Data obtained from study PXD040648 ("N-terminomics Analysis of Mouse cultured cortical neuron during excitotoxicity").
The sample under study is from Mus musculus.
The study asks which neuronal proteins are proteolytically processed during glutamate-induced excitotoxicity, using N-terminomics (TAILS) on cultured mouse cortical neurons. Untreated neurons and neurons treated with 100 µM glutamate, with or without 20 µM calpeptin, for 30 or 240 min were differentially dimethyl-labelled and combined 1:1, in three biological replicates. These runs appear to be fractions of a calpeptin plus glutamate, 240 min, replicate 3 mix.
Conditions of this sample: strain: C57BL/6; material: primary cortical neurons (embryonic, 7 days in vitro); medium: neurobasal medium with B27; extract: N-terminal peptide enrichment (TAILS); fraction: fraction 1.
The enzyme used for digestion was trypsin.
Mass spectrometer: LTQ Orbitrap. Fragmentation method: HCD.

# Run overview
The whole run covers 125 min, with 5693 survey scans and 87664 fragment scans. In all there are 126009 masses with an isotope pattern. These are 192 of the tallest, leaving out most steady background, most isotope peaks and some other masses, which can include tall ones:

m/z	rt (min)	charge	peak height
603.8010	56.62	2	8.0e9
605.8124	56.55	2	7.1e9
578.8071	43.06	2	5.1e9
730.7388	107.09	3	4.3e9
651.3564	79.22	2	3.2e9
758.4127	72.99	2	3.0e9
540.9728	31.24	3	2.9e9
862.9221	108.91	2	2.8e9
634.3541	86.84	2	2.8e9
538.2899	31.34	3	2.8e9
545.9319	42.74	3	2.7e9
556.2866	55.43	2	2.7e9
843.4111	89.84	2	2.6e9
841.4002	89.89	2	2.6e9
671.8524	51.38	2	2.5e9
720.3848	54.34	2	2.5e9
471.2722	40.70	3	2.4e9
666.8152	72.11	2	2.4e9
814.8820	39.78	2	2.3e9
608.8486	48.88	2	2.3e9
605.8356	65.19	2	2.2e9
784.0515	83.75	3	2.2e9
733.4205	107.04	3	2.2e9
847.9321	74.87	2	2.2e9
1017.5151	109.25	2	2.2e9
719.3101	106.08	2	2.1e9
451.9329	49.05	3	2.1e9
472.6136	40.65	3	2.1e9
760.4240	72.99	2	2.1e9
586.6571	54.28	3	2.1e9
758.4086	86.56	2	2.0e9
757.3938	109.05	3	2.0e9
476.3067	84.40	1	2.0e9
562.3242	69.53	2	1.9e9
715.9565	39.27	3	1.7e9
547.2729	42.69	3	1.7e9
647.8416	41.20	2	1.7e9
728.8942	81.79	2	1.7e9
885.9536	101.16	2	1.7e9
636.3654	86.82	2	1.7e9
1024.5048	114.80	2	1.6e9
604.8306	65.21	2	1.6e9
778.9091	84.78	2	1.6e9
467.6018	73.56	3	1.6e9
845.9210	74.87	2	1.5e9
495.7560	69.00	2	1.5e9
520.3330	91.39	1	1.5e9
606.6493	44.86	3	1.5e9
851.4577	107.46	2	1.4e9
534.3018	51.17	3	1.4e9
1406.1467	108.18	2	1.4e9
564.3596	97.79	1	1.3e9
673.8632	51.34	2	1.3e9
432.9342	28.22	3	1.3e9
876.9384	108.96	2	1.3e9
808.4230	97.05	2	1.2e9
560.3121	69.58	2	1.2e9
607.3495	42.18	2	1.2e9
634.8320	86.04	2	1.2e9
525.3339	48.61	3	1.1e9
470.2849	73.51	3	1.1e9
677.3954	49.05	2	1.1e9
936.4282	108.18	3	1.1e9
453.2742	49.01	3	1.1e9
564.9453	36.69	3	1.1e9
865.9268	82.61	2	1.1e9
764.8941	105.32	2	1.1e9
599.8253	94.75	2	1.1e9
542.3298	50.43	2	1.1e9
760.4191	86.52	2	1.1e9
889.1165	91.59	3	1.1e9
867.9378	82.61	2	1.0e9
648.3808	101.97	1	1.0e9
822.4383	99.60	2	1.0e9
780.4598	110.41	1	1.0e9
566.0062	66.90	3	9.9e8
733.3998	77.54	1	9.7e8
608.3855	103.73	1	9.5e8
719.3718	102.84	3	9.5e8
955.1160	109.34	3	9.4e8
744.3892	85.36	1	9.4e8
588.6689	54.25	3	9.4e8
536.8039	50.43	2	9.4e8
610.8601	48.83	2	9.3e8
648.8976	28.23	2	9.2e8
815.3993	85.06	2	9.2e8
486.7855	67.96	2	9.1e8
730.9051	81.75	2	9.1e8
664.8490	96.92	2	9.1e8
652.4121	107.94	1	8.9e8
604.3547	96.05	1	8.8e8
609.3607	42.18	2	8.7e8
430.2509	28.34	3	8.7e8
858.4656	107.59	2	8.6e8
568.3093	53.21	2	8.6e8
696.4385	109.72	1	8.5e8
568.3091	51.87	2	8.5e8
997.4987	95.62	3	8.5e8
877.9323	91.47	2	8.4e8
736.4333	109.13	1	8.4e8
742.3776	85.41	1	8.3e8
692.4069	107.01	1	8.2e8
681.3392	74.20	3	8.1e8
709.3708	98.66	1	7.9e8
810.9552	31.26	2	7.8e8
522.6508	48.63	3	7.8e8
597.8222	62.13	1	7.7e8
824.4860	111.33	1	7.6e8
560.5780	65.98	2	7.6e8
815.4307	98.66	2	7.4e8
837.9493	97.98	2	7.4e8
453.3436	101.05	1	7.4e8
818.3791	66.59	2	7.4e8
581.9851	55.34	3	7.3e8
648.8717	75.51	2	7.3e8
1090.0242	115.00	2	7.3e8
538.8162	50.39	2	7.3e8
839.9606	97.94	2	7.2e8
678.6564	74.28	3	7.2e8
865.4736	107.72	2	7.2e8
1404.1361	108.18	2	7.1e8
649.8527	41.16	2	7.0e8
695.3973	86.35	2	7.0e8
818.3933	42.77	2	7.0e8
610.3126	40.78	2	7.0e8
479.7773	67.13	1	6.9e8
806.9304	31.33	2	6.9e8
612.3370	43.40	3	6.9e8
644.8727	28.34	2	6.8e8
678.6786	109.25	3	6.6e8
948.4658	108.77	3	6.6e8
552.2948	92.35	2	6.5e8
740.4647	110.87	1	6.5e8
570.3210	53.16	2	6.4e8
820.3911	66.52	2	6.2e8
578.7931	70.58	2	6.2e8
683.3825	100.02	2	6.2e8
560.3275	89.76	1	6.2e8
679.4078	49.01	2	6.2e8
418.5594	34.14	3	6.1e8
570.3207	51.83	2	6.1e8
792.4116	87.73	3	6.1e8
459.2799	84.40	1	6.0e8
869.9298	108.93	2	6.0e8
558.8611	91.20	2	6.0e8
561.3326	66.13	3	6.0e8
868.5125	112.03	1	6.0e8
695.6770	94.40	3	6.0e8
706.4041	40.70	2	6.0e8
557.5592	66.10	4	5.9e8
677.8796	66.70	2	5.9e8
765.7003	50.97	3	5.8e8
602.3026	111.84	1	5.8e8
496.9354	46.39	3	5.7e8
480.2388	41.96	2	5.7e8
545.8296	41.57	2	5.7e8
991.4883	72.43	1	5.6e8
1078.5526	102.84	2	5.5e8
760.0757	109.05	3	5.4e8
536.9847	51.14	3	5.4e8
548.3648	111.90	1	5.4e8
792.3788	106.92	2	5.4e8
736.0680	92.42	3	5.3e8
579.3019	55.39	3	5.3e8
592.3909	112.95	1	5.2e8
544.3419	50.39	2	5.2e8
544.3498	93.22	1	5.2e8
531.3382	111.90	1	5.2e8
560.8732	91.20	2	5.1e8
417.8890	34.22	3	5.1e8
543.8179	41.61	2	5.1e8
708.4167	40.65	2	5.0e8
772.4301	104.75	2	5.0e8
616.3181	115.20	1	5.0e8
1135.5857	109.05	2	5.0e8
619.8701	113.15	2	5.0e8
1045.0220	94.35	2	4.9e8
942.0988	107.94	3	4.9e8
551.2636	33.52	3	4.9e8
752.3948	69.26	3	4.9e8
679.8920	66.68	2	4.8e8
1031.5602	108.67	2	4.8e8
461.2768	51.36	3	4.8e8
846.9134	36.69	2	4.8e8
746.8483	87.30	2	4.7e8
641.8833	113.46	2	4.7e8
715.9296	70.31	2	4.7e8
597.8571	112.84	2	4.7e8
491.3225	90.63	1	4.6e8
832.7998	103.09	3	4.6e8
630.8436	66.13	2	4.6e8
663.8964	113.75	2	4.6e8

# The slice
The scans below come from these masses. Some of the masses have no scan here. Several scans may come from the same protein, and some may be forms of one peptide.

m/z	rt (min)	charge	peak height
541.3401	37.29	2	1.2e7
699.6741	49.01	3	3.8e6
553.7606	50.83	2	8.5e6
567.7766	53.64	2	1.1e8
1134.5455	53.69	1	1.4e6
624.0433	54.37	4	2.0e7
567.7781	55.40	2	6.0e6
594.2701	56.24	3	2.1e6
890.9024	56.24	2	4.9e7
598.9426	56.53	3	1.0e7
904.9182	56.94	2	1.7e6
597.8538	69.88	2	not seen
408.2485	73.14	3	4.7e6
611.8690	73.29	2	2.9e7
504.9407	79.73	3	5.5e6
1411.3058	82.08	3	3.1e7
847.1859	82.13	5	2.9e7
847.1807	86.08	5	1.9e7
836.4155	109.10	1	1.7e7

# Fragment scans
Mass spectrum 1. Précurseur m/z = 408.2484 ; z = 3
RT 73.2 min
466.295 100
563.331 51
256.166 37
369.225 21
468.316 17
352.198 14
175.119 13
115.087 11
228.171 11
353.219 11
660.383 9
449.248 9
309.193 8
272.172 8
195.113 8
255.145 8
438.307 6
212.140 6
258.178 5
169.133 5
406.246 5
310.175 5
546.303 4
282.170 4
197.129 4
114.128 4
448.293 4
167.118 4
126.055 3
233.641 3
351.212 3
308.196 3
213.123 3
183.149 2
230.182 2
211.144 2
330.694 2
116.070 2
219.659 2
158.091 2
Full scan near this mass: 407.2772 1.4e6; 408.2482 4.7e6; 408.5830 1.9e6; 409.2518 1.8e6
Peaks accounted for:
- 175.119: y1+
- 272.172: y2+
- 369.225: y3+
- 233.641: y4++
- 563.331: y5+
- 282.170: y5++
- 660.383: y6+
- 330.694: y6++
- 256.166: b2+
- 353.219: b3+
- 158.091: y1-NH3+
- 255.145: y2-NH3+
- 351.212: y3-H2O+
- 352.198: y3-NH3+
- 449.248: y4-NH3+
- 546.303: y5-NH3+
- 448.293: b4-H2O+
- 115.087: a1+
- 228.171: a2+
- 167.118: int(PP-CO)
- 183.149: int(LP-CO)
- 195.113: int(PP)
- 211.144: int(LP)
- 308.196: int(PLP)
Suggested sequence: (me2)-NLPLPPPPPPR
ID confidence: 0.90
From: Heterogeneous nuclear ribonucleoprotein K (Hnrnpk, P61979)

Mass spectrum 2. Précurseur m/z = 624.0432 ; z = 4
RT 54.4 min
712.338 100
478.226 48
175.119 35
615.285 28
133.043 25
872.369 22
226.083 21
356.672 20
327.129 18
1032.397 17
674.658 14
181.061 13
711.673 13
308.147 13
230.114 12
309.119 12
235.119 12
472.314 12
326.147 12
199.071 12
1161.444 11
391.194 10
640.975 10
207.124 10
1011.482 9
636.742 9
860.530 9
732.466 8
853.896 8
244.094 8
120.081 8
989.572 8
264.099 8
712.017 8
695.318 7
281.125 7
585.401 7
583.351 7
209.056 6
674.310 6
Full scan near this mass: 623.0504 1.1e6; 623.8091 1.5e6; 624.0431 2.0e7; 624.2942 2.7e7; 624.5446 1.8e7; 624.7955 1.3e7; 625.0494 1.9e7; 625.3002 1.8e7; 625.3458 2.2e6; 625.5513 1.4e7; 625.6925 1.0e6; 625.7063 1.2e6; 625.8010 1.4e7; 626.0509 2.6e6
Peaks accounted for:
- 175.119: y1+
- 391.194: y3+
- 478.226: y4+
- 615.285: y5+
- 308.147: y5++
- 712.338: y6+
- 356.672: y6++
- 872.369: y7+
- 1032.397: y8+
- 1161.444: y9+
- 244.094: b2+
- 695.318: y6-NH3+
- 636.742: y10-NH3++
- 226.083: b2-H2O+
- 327.129: b3-H2O+
- 207.124: int(PH-CO)
- 230.114: int(TQ)
- 235.119: int(PH)
- 326.147: int(HST)
- 472.314: int(TTIK(me2))
- 120.081: immonium F
- 133.043: immonium C(cam)
Suggested sequence: ENTQTTIK(me2)LFQEC(cam)C(cam)PHSTDR
ID confidence: 0.35
From: Heterogeneous nuclear ribonucleoprotein K (Hnrnpk, P61979), if the peptide is right

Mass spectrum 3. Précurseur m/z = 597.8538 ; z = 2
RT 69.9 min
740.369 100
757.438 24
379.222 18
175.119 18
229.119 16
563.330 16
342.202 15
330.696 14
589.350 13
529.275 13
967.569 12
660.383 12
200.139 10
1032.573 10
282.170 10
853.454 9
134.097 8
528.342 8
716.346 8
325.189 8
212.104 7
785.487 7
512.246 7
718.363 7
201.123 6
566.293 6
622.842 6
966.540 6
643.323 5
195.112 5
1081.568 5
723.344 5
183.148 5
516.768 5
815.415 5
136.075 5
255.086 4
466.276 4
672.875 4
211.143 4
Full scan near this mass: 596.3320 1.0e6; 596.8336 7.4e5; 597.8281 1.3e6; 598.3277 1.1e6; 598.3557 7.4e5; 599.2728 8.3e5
Against scan 1, this peptide measures about 28.03 Da lighter. Shared peaks include scan 1's y1+, y5+, y5++, y6+ and y6++. Shifted by that mass: that scan's b3+ to 325.189.
Peaks accounted for:
- 175.119: y1+
- 466.276: y4+
- 563.330: y5+
- 282.170: y5++
- 660.383: y6+
- 330.696: y6++
- 757.438: y7+
- 379.222: y7++
- 967.569: y9+
- 325.189: b3+
- 200.139: a2+
Suggested sequence: NLPLPPPPPPR
ID confidence: 0.99
From: Heterogeneous nuclear ribonucleoprotein K (Hnrnpk, P61979)
Further peaks fit a co-eluting peptide: IDIIPNPQER, 2+, precursor 597.83. Ions: b2+ 229.119, b3+ 342.202, y4+ 529.275, y6+ 740.369, y7+ 853.454, y8+ 966.540, y9+ 1081.568

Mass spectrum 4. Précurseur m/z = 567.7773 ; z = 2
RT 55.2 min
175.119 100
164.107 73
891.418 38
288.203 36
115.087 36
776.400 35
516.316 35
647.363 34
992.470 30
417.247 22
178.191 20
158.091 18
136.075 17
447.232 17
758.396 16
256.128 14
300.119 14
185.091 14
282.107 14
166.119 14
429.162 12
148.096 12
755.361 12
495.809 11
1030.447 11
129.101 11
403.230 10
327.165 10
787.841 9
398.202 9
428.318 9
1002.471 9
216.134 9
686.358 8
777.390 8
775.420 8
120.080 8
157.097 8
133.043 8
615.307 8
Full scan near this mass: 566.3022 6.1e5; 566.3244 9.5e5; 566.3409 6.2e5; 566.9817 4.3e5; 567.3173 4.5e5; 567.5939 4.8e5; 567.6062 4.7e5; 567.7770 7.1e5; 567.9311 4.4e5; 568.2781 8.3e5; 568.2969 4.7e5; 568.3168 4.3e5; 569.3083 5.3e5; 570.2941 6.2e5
Peaks accounted for:
- 175.119: y1+
- 288.203: y2+
- 417.247: y3+
- 516.316: y4+
- 647.363: y5+
- 776.400: y6+
- 891.418: y7+
- 992.470: y8+
- 158.091: y1-NH3+
- 758.396: y6-H2O+
- 115.087: a1+
- 216.134: a2+
Suggested sequence: (me2)-NTDEMVELR
ID confidence: 0.90
From: Heterogeneous nuclear ribonucleoprotein K (Hnrnpk, P61979)

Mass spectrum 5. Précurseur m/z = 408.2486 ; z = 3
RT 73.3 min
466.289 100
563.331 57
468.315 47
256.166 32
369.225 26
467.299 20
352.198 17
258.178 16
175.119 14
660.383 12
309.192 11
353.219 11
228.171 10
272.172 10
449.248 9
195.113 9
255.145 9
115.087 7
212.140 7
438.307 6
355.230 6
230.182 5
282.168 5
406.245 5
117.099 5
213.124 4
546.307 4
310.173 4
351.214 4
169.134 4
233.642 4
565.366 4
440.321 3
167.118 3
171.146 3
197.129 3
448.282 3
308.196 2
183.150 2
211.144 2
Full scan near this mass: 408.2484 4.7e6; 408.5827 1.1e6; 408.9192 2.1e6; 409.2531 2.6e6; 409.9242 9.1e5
Same precursor as scan 1 and at about the same time. Shared peaks include scan 1's b3+, y1+, y2+, y3+, y4++, y5+, y5++ and y6+.
Peaks accounted for:
- 175.119: y1+
- 272.172: y2+
- 369.225: y3+
- 233.642: y4++
- 563.331: y5+
- 282.168: y5++
- 660.383: y6+
- 256.166: b2+
- 353.219: b3+
- 255.145: y2-NH3+
- 351.214: y3-H2O+
- 352.198: y3-NH3+
- 449.248: y4-NH3+
- 546.307: y5-NH3+
- 115.087: a1+
- 228.171: a2+
- 167.118: int(PP-CO)
- 183.150: int(LP-CO)
- 195.113: int(PP)
- 211.144: int(LP)
- 308.196: int(PLP)
Suggested sequence: (me2)-NLPLPPPPPPR
ID confidence: 0.90
From: Heterogeneous nuclear ribonucleoprotein K (Hnrnpk, P61979)

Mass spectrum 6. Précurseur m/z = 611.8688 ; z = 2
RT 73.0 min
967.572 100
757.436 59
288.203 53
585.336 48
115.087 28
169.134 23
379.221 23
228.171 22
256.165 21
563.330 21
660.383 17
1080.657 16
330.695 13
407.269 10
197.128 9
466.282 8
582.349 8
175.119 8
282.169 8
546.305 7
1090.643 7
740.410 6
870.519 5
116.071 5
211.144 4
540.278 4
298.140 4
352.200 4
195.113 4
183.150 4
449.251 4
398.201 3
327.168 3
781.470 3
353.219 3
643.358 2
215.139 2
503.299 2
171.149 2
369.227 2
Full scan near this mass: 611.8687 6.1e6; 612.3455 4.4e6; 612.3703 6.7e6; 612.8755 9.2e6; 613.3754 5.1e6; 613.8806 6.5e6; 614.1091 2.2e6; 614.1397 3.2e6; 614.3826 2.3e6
The same neutral mass as scan 1, in a different charge state and at about the same time. The peaks in common include scan 1's b2+, b3+, y1+, y3+, y5+, y5++, y6+ and y6++.
Peaks accounted for:
- 175.119: y1+
- 369.227: y3+
- 466.282: y4+
- 563.330: y5+
- 282.169: y5++
- 660.383: y6+
- 330.695: y6++
- 757.436: y7+
- 379.221: y7++
- 870.519: y8+
- 967.572: y9+
- 1080.657: y10+
- 256.165: b2+
- 353.219: b3+
- 352.200: y3-NH3+
- 449.251: y4-NH3+
- 546.305: y5-NH3+
- 643.358: y6-NH3+
- 740.410: y7-NH3+
- 115.087: a1+
- 228.171: a2+
- 183.150: int(LP-CO)
- 195.113: int(PP)
- 211.144: int(LP)
Suggested sequence: (me2)-NLPLPPPPPPR
ID confidence: 0.90
From: Heterogeneous nuclear ribonucleoprotein K (Hnrnpk, P61979)

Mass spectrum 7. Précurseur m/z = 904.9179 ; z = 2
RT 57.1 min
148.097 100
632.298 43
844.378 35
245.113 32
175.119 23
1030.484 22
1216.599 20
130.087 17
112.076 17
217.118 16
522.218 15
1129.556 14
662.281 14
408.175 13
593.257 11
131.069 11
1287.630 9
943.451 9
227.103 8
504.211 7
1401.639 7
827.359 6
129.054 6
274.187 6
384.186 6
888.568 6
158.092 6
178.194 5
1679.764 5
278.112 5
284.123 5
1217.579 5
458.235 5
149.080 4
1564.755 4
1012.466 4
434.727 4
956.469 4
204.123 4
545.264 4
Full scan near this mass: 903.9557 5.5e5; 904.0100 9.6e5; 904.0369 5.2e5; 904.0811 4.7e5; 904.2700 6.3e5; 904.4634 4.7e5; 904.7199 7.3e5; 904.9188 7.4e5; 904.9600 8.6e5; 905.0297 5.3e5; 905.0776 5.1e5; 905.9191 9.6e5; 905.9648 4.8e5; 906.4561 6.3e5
Peaks accounted for:
- 175.119: y1+
- 458.235: y4+
- 545.264: y5+
- 632.298: y6+
- 844.378: y8+
- 943.451: y9+
- 1030.484: y10+
- 1129.556: y11+
- 1216.599: y12+
- 1287.630: y13+
- 1401.639: y14+
- 1679.764: y16+
- 130.087: b1+
- 245.113: b2+
- 408.175: b3+
- 522.218: b4+
- 593.257: b5+
- 158.092: y1-NH3+
- 384.186: y3-NH3+
- 827.359: y8-NH3+
- 1012.466: y10-H2O+
- 227.103: b2-H2O+
- 504.211: b4-H2O+
- 662.281: b6-H2O+
- 217.118: a2+
- 278.112: int(YN)
- 284.123: int(GPE)
Suggested sequence: (me2)-TDYNASVSVPDSSGPER
ID confidence: 0.90
From: Heterogeneous nuclear ribonucleoprotein K (Hnrnpk, P61979)

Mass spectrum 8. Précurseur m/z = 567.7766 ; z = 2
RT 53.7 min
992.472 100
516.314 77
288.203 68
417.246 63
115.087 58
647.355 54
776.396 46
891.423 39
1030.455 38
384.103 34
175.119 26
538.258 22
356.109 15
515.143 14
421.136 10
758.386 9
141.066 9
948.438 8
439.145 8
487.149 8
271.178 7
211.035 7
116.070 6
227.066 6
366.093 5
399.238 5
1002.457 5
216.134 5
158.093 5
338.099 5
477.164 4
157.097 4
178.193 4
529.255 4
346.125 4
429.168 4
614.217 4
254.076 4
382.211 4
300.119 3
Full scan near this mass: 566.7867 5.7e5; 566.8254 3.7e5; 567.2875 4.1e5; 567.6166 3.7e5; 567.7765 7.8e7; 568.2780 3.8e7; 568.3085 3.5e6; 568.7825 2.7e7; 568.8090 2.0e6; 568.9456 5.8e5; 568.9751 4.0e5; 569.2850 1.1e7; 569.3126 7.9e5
Same precursor as scan 4, but 2 min earlier. The peaks in common include that scan's y1+, y2+, y3+, y4+, y5+, y6+, y7+ and y8+.
Peaks accounted for:
- 175.119: y1+
- 288.203: y2+
- 417.246: y3+
- 516.314: y4+
- 647.355: y5+
- 776.396: y6+
- 891.423: y7+
- 992.472: y8+
- 158.093: y1-NH3+
- 271.178: y2-NH3+
- 399.238: y3-H2O+
- 758.386: y6-H2O+
- 115.087: a1+
- 216.134: a2+
- 346.125: int(TDE)
- 477.164: int(TDEM)
Suggested sequence: (me2)-NTDEMVELR
ID confidence: 0.90
From: Heterogeneous nuclear ribonucleoprotein K (Hnrnpk, P61979)

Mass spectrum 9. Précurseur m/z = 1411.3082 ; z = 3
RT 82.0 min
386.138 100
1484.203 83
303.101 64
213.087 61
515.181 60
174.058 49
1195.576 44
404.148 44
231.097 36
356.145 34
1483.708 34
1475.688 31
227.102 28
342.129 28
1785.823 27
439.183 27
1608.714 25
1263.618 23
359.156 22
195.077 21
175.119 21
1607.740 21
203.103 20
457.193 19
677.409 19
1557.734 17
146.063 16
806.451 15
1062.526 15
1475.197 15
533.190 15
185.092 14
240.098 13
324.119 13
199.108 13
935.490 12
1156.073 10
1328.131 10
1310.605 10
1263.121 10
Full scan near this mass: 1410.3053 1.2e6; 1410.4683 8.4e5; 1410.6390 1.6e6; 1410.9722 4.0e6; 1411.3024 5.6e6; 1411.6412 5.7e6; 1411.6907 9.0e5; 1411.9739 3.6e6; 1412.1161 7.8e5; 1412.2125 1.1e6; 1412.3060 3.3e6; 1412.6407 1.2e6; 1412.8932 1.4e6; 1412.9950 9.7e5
Peaks accounted for:
- 175.119: y1+
- 677.409: y5+
- 806.451: y6+
- 935.490: y7+
- 1195.576: y9+
- 1310.605: y10+
- 1607.740: y13+
- 1062.526: y17++
- 1263.121: y21++
- 1483.708: y25++
- 1475.197: y25-NH3++
- 1263.618: y21++ isotope
- 1475.688: y25-NH3++ isotope
- 1484.203: y25++ isotope
Suggested sequence: (me2)-M(ox)ETEQPEETFPNTETNGEFGK(me2)RPAEDMEEEQAFK(me2)R
ID confidence: 0.40
From: Heterogeneous nuclear ribonucleoprotein K (Hnrnpk, P61979), if the peptide is right

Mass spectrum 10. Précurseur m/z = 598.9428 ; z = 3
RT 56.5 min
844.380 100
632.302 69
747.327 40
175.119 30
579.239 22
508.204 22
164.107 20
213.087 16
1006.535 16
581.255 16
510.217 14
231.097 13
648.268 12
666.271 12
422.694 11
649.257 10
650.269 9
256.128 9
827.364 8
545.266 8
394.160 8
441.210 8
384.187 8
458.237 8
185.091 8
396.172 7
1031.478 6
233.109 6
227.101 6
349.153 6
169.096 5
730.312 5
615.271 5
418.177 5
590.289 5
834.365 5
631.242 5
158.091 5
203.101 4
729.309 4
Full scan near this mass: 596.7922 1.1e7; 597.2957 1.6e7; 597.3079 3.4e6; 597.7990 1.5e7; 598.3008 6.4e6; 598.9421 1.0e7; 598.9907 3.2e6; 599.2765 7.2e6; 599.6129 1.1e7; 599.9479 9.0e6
Peaks accounted for: none
Suggested sequence: unidentified

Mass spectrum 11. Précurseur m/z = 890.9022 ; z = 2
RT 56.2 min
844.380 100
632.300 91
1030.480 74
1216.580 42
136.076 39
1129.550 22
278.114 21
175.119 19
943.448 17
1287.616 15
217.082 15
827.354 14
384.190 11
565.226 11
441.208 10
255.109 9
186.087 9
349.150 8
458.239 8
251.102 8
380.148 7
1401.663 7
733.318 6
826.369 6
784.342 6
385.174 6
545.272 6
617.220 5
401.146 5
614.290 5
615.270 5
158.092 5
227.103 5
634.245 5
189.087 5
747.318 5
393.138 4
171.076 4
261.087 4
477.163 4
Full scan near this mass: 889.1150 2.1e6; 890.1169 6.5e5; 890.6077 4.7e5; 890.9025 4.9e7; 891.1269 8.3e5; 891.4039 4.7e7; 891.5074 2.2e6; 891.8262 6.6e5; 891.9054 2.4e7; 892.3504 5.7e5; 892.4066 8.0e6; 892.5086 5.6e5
Compared with scan 7, the neutral mass is about 28.03 Da lighter. Shared peaks include scan 7's y6+, y8+, y9+, y10+, y11+, y12+, y13+ and y14+. Shifted by that mass: scan 7's b2+ to 217.082, b3+ to 380.148, b5+ to 565.226.
Peaks accounted for:
- 175.119: y1+
- 458.239: y4+
- 545.272: y5+
- 632.300: y6+
- 844.380: y8+
- 943.448: y9+
- 1030.480: y10+
- 1129.550: y11+
- 1216.580: y12+
- 1287.616: y13+
- 1401.663: y14+
- 217.082: b2+
- 380.148: b3+
- 565.226: b5+
- 158.092: y1-NH3+
- 384.190: y3-NH3+
- 441.208: y4-NH3+
- 614.290: y6-H2O+
- 615.270: y6-NH3+
- 826.369: y8-H2O+
- 827.354: y8-NH3+
- 477.163: b4-NH3+
- 634.245: b6-H2O+
- 733.318: b7-H2O+
- 189.087: a2+
- 186.087: int(NA)
- 227.103: int(PE)
- 278.114: int(YN)
- 349.150: int(YNA)
- 393.138: int(DYN)
- 136.076: immonium Y
Suggested sequence: TDYNASVSVPDSSGPER
ID confidence: 0.99
From: Heterogeneous nuclear ribonucleoprotein K (Hnrnpk, P61979)

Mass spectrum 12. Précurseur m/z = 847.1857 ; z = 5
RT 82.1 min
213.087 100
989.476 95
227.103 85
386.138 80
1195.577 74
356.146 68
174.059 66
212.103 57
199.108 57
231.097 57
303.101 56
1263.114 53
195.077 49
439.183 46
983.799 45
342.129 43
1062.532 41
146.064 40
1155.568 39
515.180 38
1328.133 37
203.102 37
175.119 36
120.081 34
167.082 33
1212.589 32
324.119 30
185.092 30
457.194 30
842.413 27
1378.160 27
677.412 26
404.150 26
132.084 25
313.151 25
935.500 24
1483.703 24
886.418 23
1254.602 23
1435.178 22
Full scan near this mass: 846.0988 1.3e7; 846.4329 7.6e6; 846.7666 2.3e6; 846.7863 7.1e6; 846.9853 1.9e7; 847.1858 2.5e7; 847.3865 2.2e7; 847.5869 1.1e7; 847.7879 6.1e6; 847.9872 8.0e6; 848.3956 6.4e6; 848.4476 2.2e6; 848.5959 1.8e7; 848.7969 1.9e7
Peaks accounted for:
- 175.119: y1+
- 677.412: y5+
- 935.500: y7+
- 1195.577: y9+
- 1062.532: y17++
- 1155.568: y19++
- 1212.589: y20++
- 1263.114: y21++
- 842.413: y21+++
- 1378.160: y23++
- 1435.178: y24++
- 1483.703: y25++
- 989.476: y25+++
- 1254.602: y21-NH3++
- 313.151: int(PNT)
- 356.146: int(PEE)
- 457.194: int(PEET)
- 120.081: immonium F
Suggested sequence: (me2)-M(ox)ETEQPEETFPNTETNGEFGK(me2)RPAEDMEEEQAFK(me2)R
ID confidence: 0.40
From: Heterogeneous nuclear ribonucleoprotein K (Hnrnpk, P61979), if the peptide is right

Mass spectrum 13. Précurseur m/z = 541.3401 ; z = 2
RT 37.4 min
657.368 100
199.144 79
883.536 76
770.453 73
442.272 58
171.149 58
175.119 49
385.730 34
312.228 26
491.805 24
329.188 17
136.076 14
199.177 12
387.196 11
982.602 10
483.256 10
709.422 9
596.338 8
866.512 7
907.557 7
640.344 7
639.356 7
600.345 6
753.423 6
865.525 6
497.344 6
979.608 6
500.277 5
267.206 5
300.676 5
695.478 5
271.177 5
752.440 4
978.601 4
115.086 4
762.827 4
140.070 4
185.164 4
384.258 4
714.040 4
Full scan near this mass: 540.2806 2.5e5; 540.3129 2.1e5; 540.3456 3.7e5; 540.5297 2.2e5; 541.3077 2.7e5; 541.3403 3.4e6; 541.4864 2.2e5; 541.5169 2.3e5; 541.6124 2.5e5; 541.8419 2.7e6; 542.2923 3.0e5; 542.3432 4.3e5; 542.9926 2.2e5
Peaks accounted for:
- 175.119: y1+
- 387.196: y3+
- 600.345: y5+
- 300.676: y5++
- 657.368: y6+
- 329.188: y6++
- 770.453: y7+
- 385.730: y7++
- 883.536: y8+
- 442.272: y8++
- 982.602: y9+
- 491.805: y9++
- 199.144: b2+
- 312.228: b3+
- 695.478: b7+
- 907.557: b9+
- 639.356: y6-H2O+
- 640.344: y6-NH3+
- 752.440: y7-H2O+
- 753.423: y7-NH3+
- 865.525: y8-H2O+
- 866.512: y8-NH3+
- 171.149: a2+
- 271.177: int(GGK(me2))
- 384.258: int(IGGK(me2))
Suggested sequence: VVLIGGK(me2)PDR
ID confidence: 0.90
From: Heterogeneous nuclear ribonucleoprotein K (Hnrnpk, P61979)

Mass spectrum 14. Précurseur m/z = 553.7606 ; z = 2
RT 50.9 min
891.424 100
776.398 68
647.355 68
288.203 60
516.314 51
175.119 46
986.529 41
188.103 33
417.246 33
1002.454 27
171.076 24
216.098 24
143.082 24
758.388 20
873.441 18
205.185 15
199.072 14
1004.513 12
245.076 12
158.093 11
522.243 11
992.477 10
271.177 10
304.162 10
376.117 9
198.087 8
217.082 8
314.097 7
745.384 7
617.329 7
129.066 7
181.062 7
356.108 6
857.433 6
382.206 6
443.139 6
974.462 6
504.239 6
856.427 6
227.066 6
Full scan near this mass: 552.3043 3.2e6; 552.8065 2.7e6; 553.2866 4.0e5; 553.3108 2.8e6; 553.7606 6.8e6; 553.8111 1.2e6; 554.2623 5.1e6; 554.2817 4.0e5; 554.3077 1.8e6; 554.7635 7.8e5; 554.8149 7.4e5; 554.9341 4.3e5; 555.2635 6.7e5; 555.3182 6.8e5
Compared with scan 8, this peptide measures about 28.03 Da lighter. Shared peaks include scan 8's y1+, y2+, y3+, y4+, y5+, y6+, y7+ and y8+.
Peaks accounted for:
- 175.119: y1+
- 288.203: y2+
- 417.246: y3+
- 516.314: y4+
- 647.355: y5+
- 776.398: y6+
- 891.424: y7+
- 992.477: y8+
- 216.098: b2+
- 158.093: y1-NH3+
- 271.177: y2-NH3+
- 758.388: y6-H2O+
- 974.462: y8-H2O+
- 198.087: b2-H2O+
- 199.072: b2-NH3+
- 314.097: b3-NH3+
- 443.139: b4-NH3+
- 188.103: a2+
- 217.082: int(TD)
- 227.066: int(DE-H2O)
- 245.076: int(DE)
- 376.117: int(DEM)
Suggested sequence: NTDEMVELR
ID confidence: 0.99
From: Heterogeneous nuclear ribonucleoprotein K (Hnrnpk, P61979)

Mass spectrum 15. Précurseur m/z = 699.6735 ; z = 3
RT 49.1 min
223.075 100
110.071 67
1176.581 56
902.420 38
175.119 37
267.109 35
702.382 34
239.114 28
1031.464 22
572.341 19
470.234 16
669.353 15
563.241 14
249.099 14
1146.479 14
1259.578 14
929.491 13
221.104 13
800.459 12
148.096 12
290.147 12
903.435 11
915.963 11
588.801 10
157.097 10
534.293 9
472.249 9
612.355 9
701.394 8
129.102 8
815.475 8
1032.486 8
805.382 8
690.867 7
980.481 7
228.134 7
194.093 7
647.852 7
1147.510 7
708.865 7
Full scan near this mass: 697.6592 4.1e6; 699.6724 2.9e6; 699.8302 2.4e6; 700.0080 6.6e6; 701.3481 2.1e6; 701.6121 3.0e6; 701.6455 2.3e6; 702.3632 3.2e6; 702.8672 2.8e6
Peaks accounted for:
- 175.119: y1+
- 290.147: y2+
- 563.241: y5+
- 805.382: y7+
- 902.420: y8+
- 1031.464: y9+
- 1146.479: y10+
- 1259.578: y11+
- 915.963: y17++
- 980.481: y18++
- 267.109: b2+
- 249.099: b2-H2O+
- 239.114: a2+
- 110.071: immonium H
Suggested sequence: HESGASIK(me2)IDEPLEGSEDR
ID confidence: 0.80
From: Heterogeneous nuclear ribonucleoprotein K (Hnrnpk, P61979), if the peptide is right

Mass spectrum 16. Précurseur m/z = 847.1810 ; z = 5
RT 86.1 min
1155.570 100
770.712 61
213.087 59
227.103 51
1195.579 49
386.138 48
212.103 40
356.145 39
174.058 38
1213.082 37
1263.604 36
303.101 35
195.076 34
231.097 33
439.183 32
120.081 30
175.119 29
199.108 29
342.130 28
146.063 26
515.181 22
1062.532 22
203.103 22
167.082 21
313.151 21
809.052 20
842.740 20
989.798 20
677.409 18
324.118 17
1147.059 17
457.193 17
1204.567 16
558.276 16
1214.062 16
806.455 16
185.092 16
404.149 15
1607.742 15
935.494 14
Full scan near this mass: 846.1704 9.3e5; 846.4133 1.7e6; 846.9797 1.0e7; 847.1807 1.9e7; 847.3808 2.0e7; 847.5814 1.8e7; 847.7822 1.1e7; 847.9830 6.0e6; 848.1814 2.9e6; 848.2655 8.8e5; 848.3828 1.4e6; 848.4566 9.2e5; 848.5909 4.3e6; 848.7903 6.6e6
Peaks accounted for:
- 175.119: y1+
- 677.409: y5+
- 806.455: y6+
- 935.494: y7+
- 1195.579: y9+
- 1607.742: y13+
- 1062.532: y17++
- 1155.570: y19++
- 770.712: y19+++
- 1147.059: y19-NH3++
- 313.151: int(PNT)
- 356.145: int(PEE)
- 457.193: int(PEET)
- 120.081: immonium F
Suggested sequence: (me2)-M(ox)ETEQPEETFPNTETNGEFGK(me2)RPAEDMEEEQAFK(me2)R
ID confidence: 0.40
From: Heterogeneous nuclear ribonucleoprotein K (Hnrnpk, P61979), if the peptide is right

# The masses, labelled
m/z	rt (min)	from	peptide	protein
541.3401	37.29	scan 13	VVLIGGK(me2)PDR	Hnrnpk
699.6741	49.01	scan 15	HESGASIK(me2)IDEPLEGSEDR (uncertain)	Hnrnpk, if the peptide is right
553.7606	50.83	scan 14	NTDEMVELR	Hnrnpk
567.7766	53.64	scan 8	(me2)-NTDEMVELR	Hnrnpk
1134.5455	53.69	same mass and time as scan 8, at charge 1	(me2)-NTDEMVELR	Hnrnpk
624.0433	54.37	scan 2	ENTQTTIK(me2)LFQEC(cam)C(cam)PHSTDR (only a guess)	Hnrnpk, if the peptide is right
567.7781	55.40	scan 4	(me2)-NTDEMVELR	Hnrnpk
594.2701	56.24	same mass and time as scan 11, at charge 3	TDYNASVSVPDSSGPER	Hnrnpk
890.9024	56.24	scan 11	TDYNASVSVPDSSGPER	Hnrnpk
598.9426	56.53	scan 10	unknown	-
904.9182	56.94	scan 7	(me2)-TDYNASVSVPDSSGPER	Hnrnpk
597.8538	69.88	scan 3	NLPLPPPPPPR	Hnrnpk
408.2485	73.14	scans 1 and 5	(me2)-NLPLPPPPPPR	Hnrnpk
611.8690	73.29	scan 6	(me2)-NLPLPPPPPPR	Hnrnpk
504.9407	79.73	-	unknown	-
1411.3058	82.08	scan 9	(me2)-M(ox)ETEQPEETFPNTETNGEFGK(me2)RPAEDMEEEQAFK(me2)R (only a guess)	Hnrnpk, if the peptide is right
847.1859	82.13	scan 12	(me2)-M(ox)ETEQPEETFPNTETNGEFGK(me2)RPAEDMEEEQAFK(me2)R (only a guess)	Hnrnpk, if the peptide is right
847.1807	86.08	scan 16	(me2)-M(ox)ETEQPEETFPNTETNGEFGK(me2)RPAEDMEEEQAFK(me2)R (only a guess)	Hnrnpk, if the peptide is right
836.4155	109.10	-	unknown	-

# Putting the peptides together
- Scans 1, 3, 4, 5, 6, 7, 8, 11, 13 and 14: 4 peptides of Heterogeneous nuclear ribonucleoprotein K (Hnrnpk, P61979). These scans cover residues 38-46, 70-86, 192-201 and 306-316 of its 463 residues. Scans 2, 9, 12, 15 and 16 may belong here too.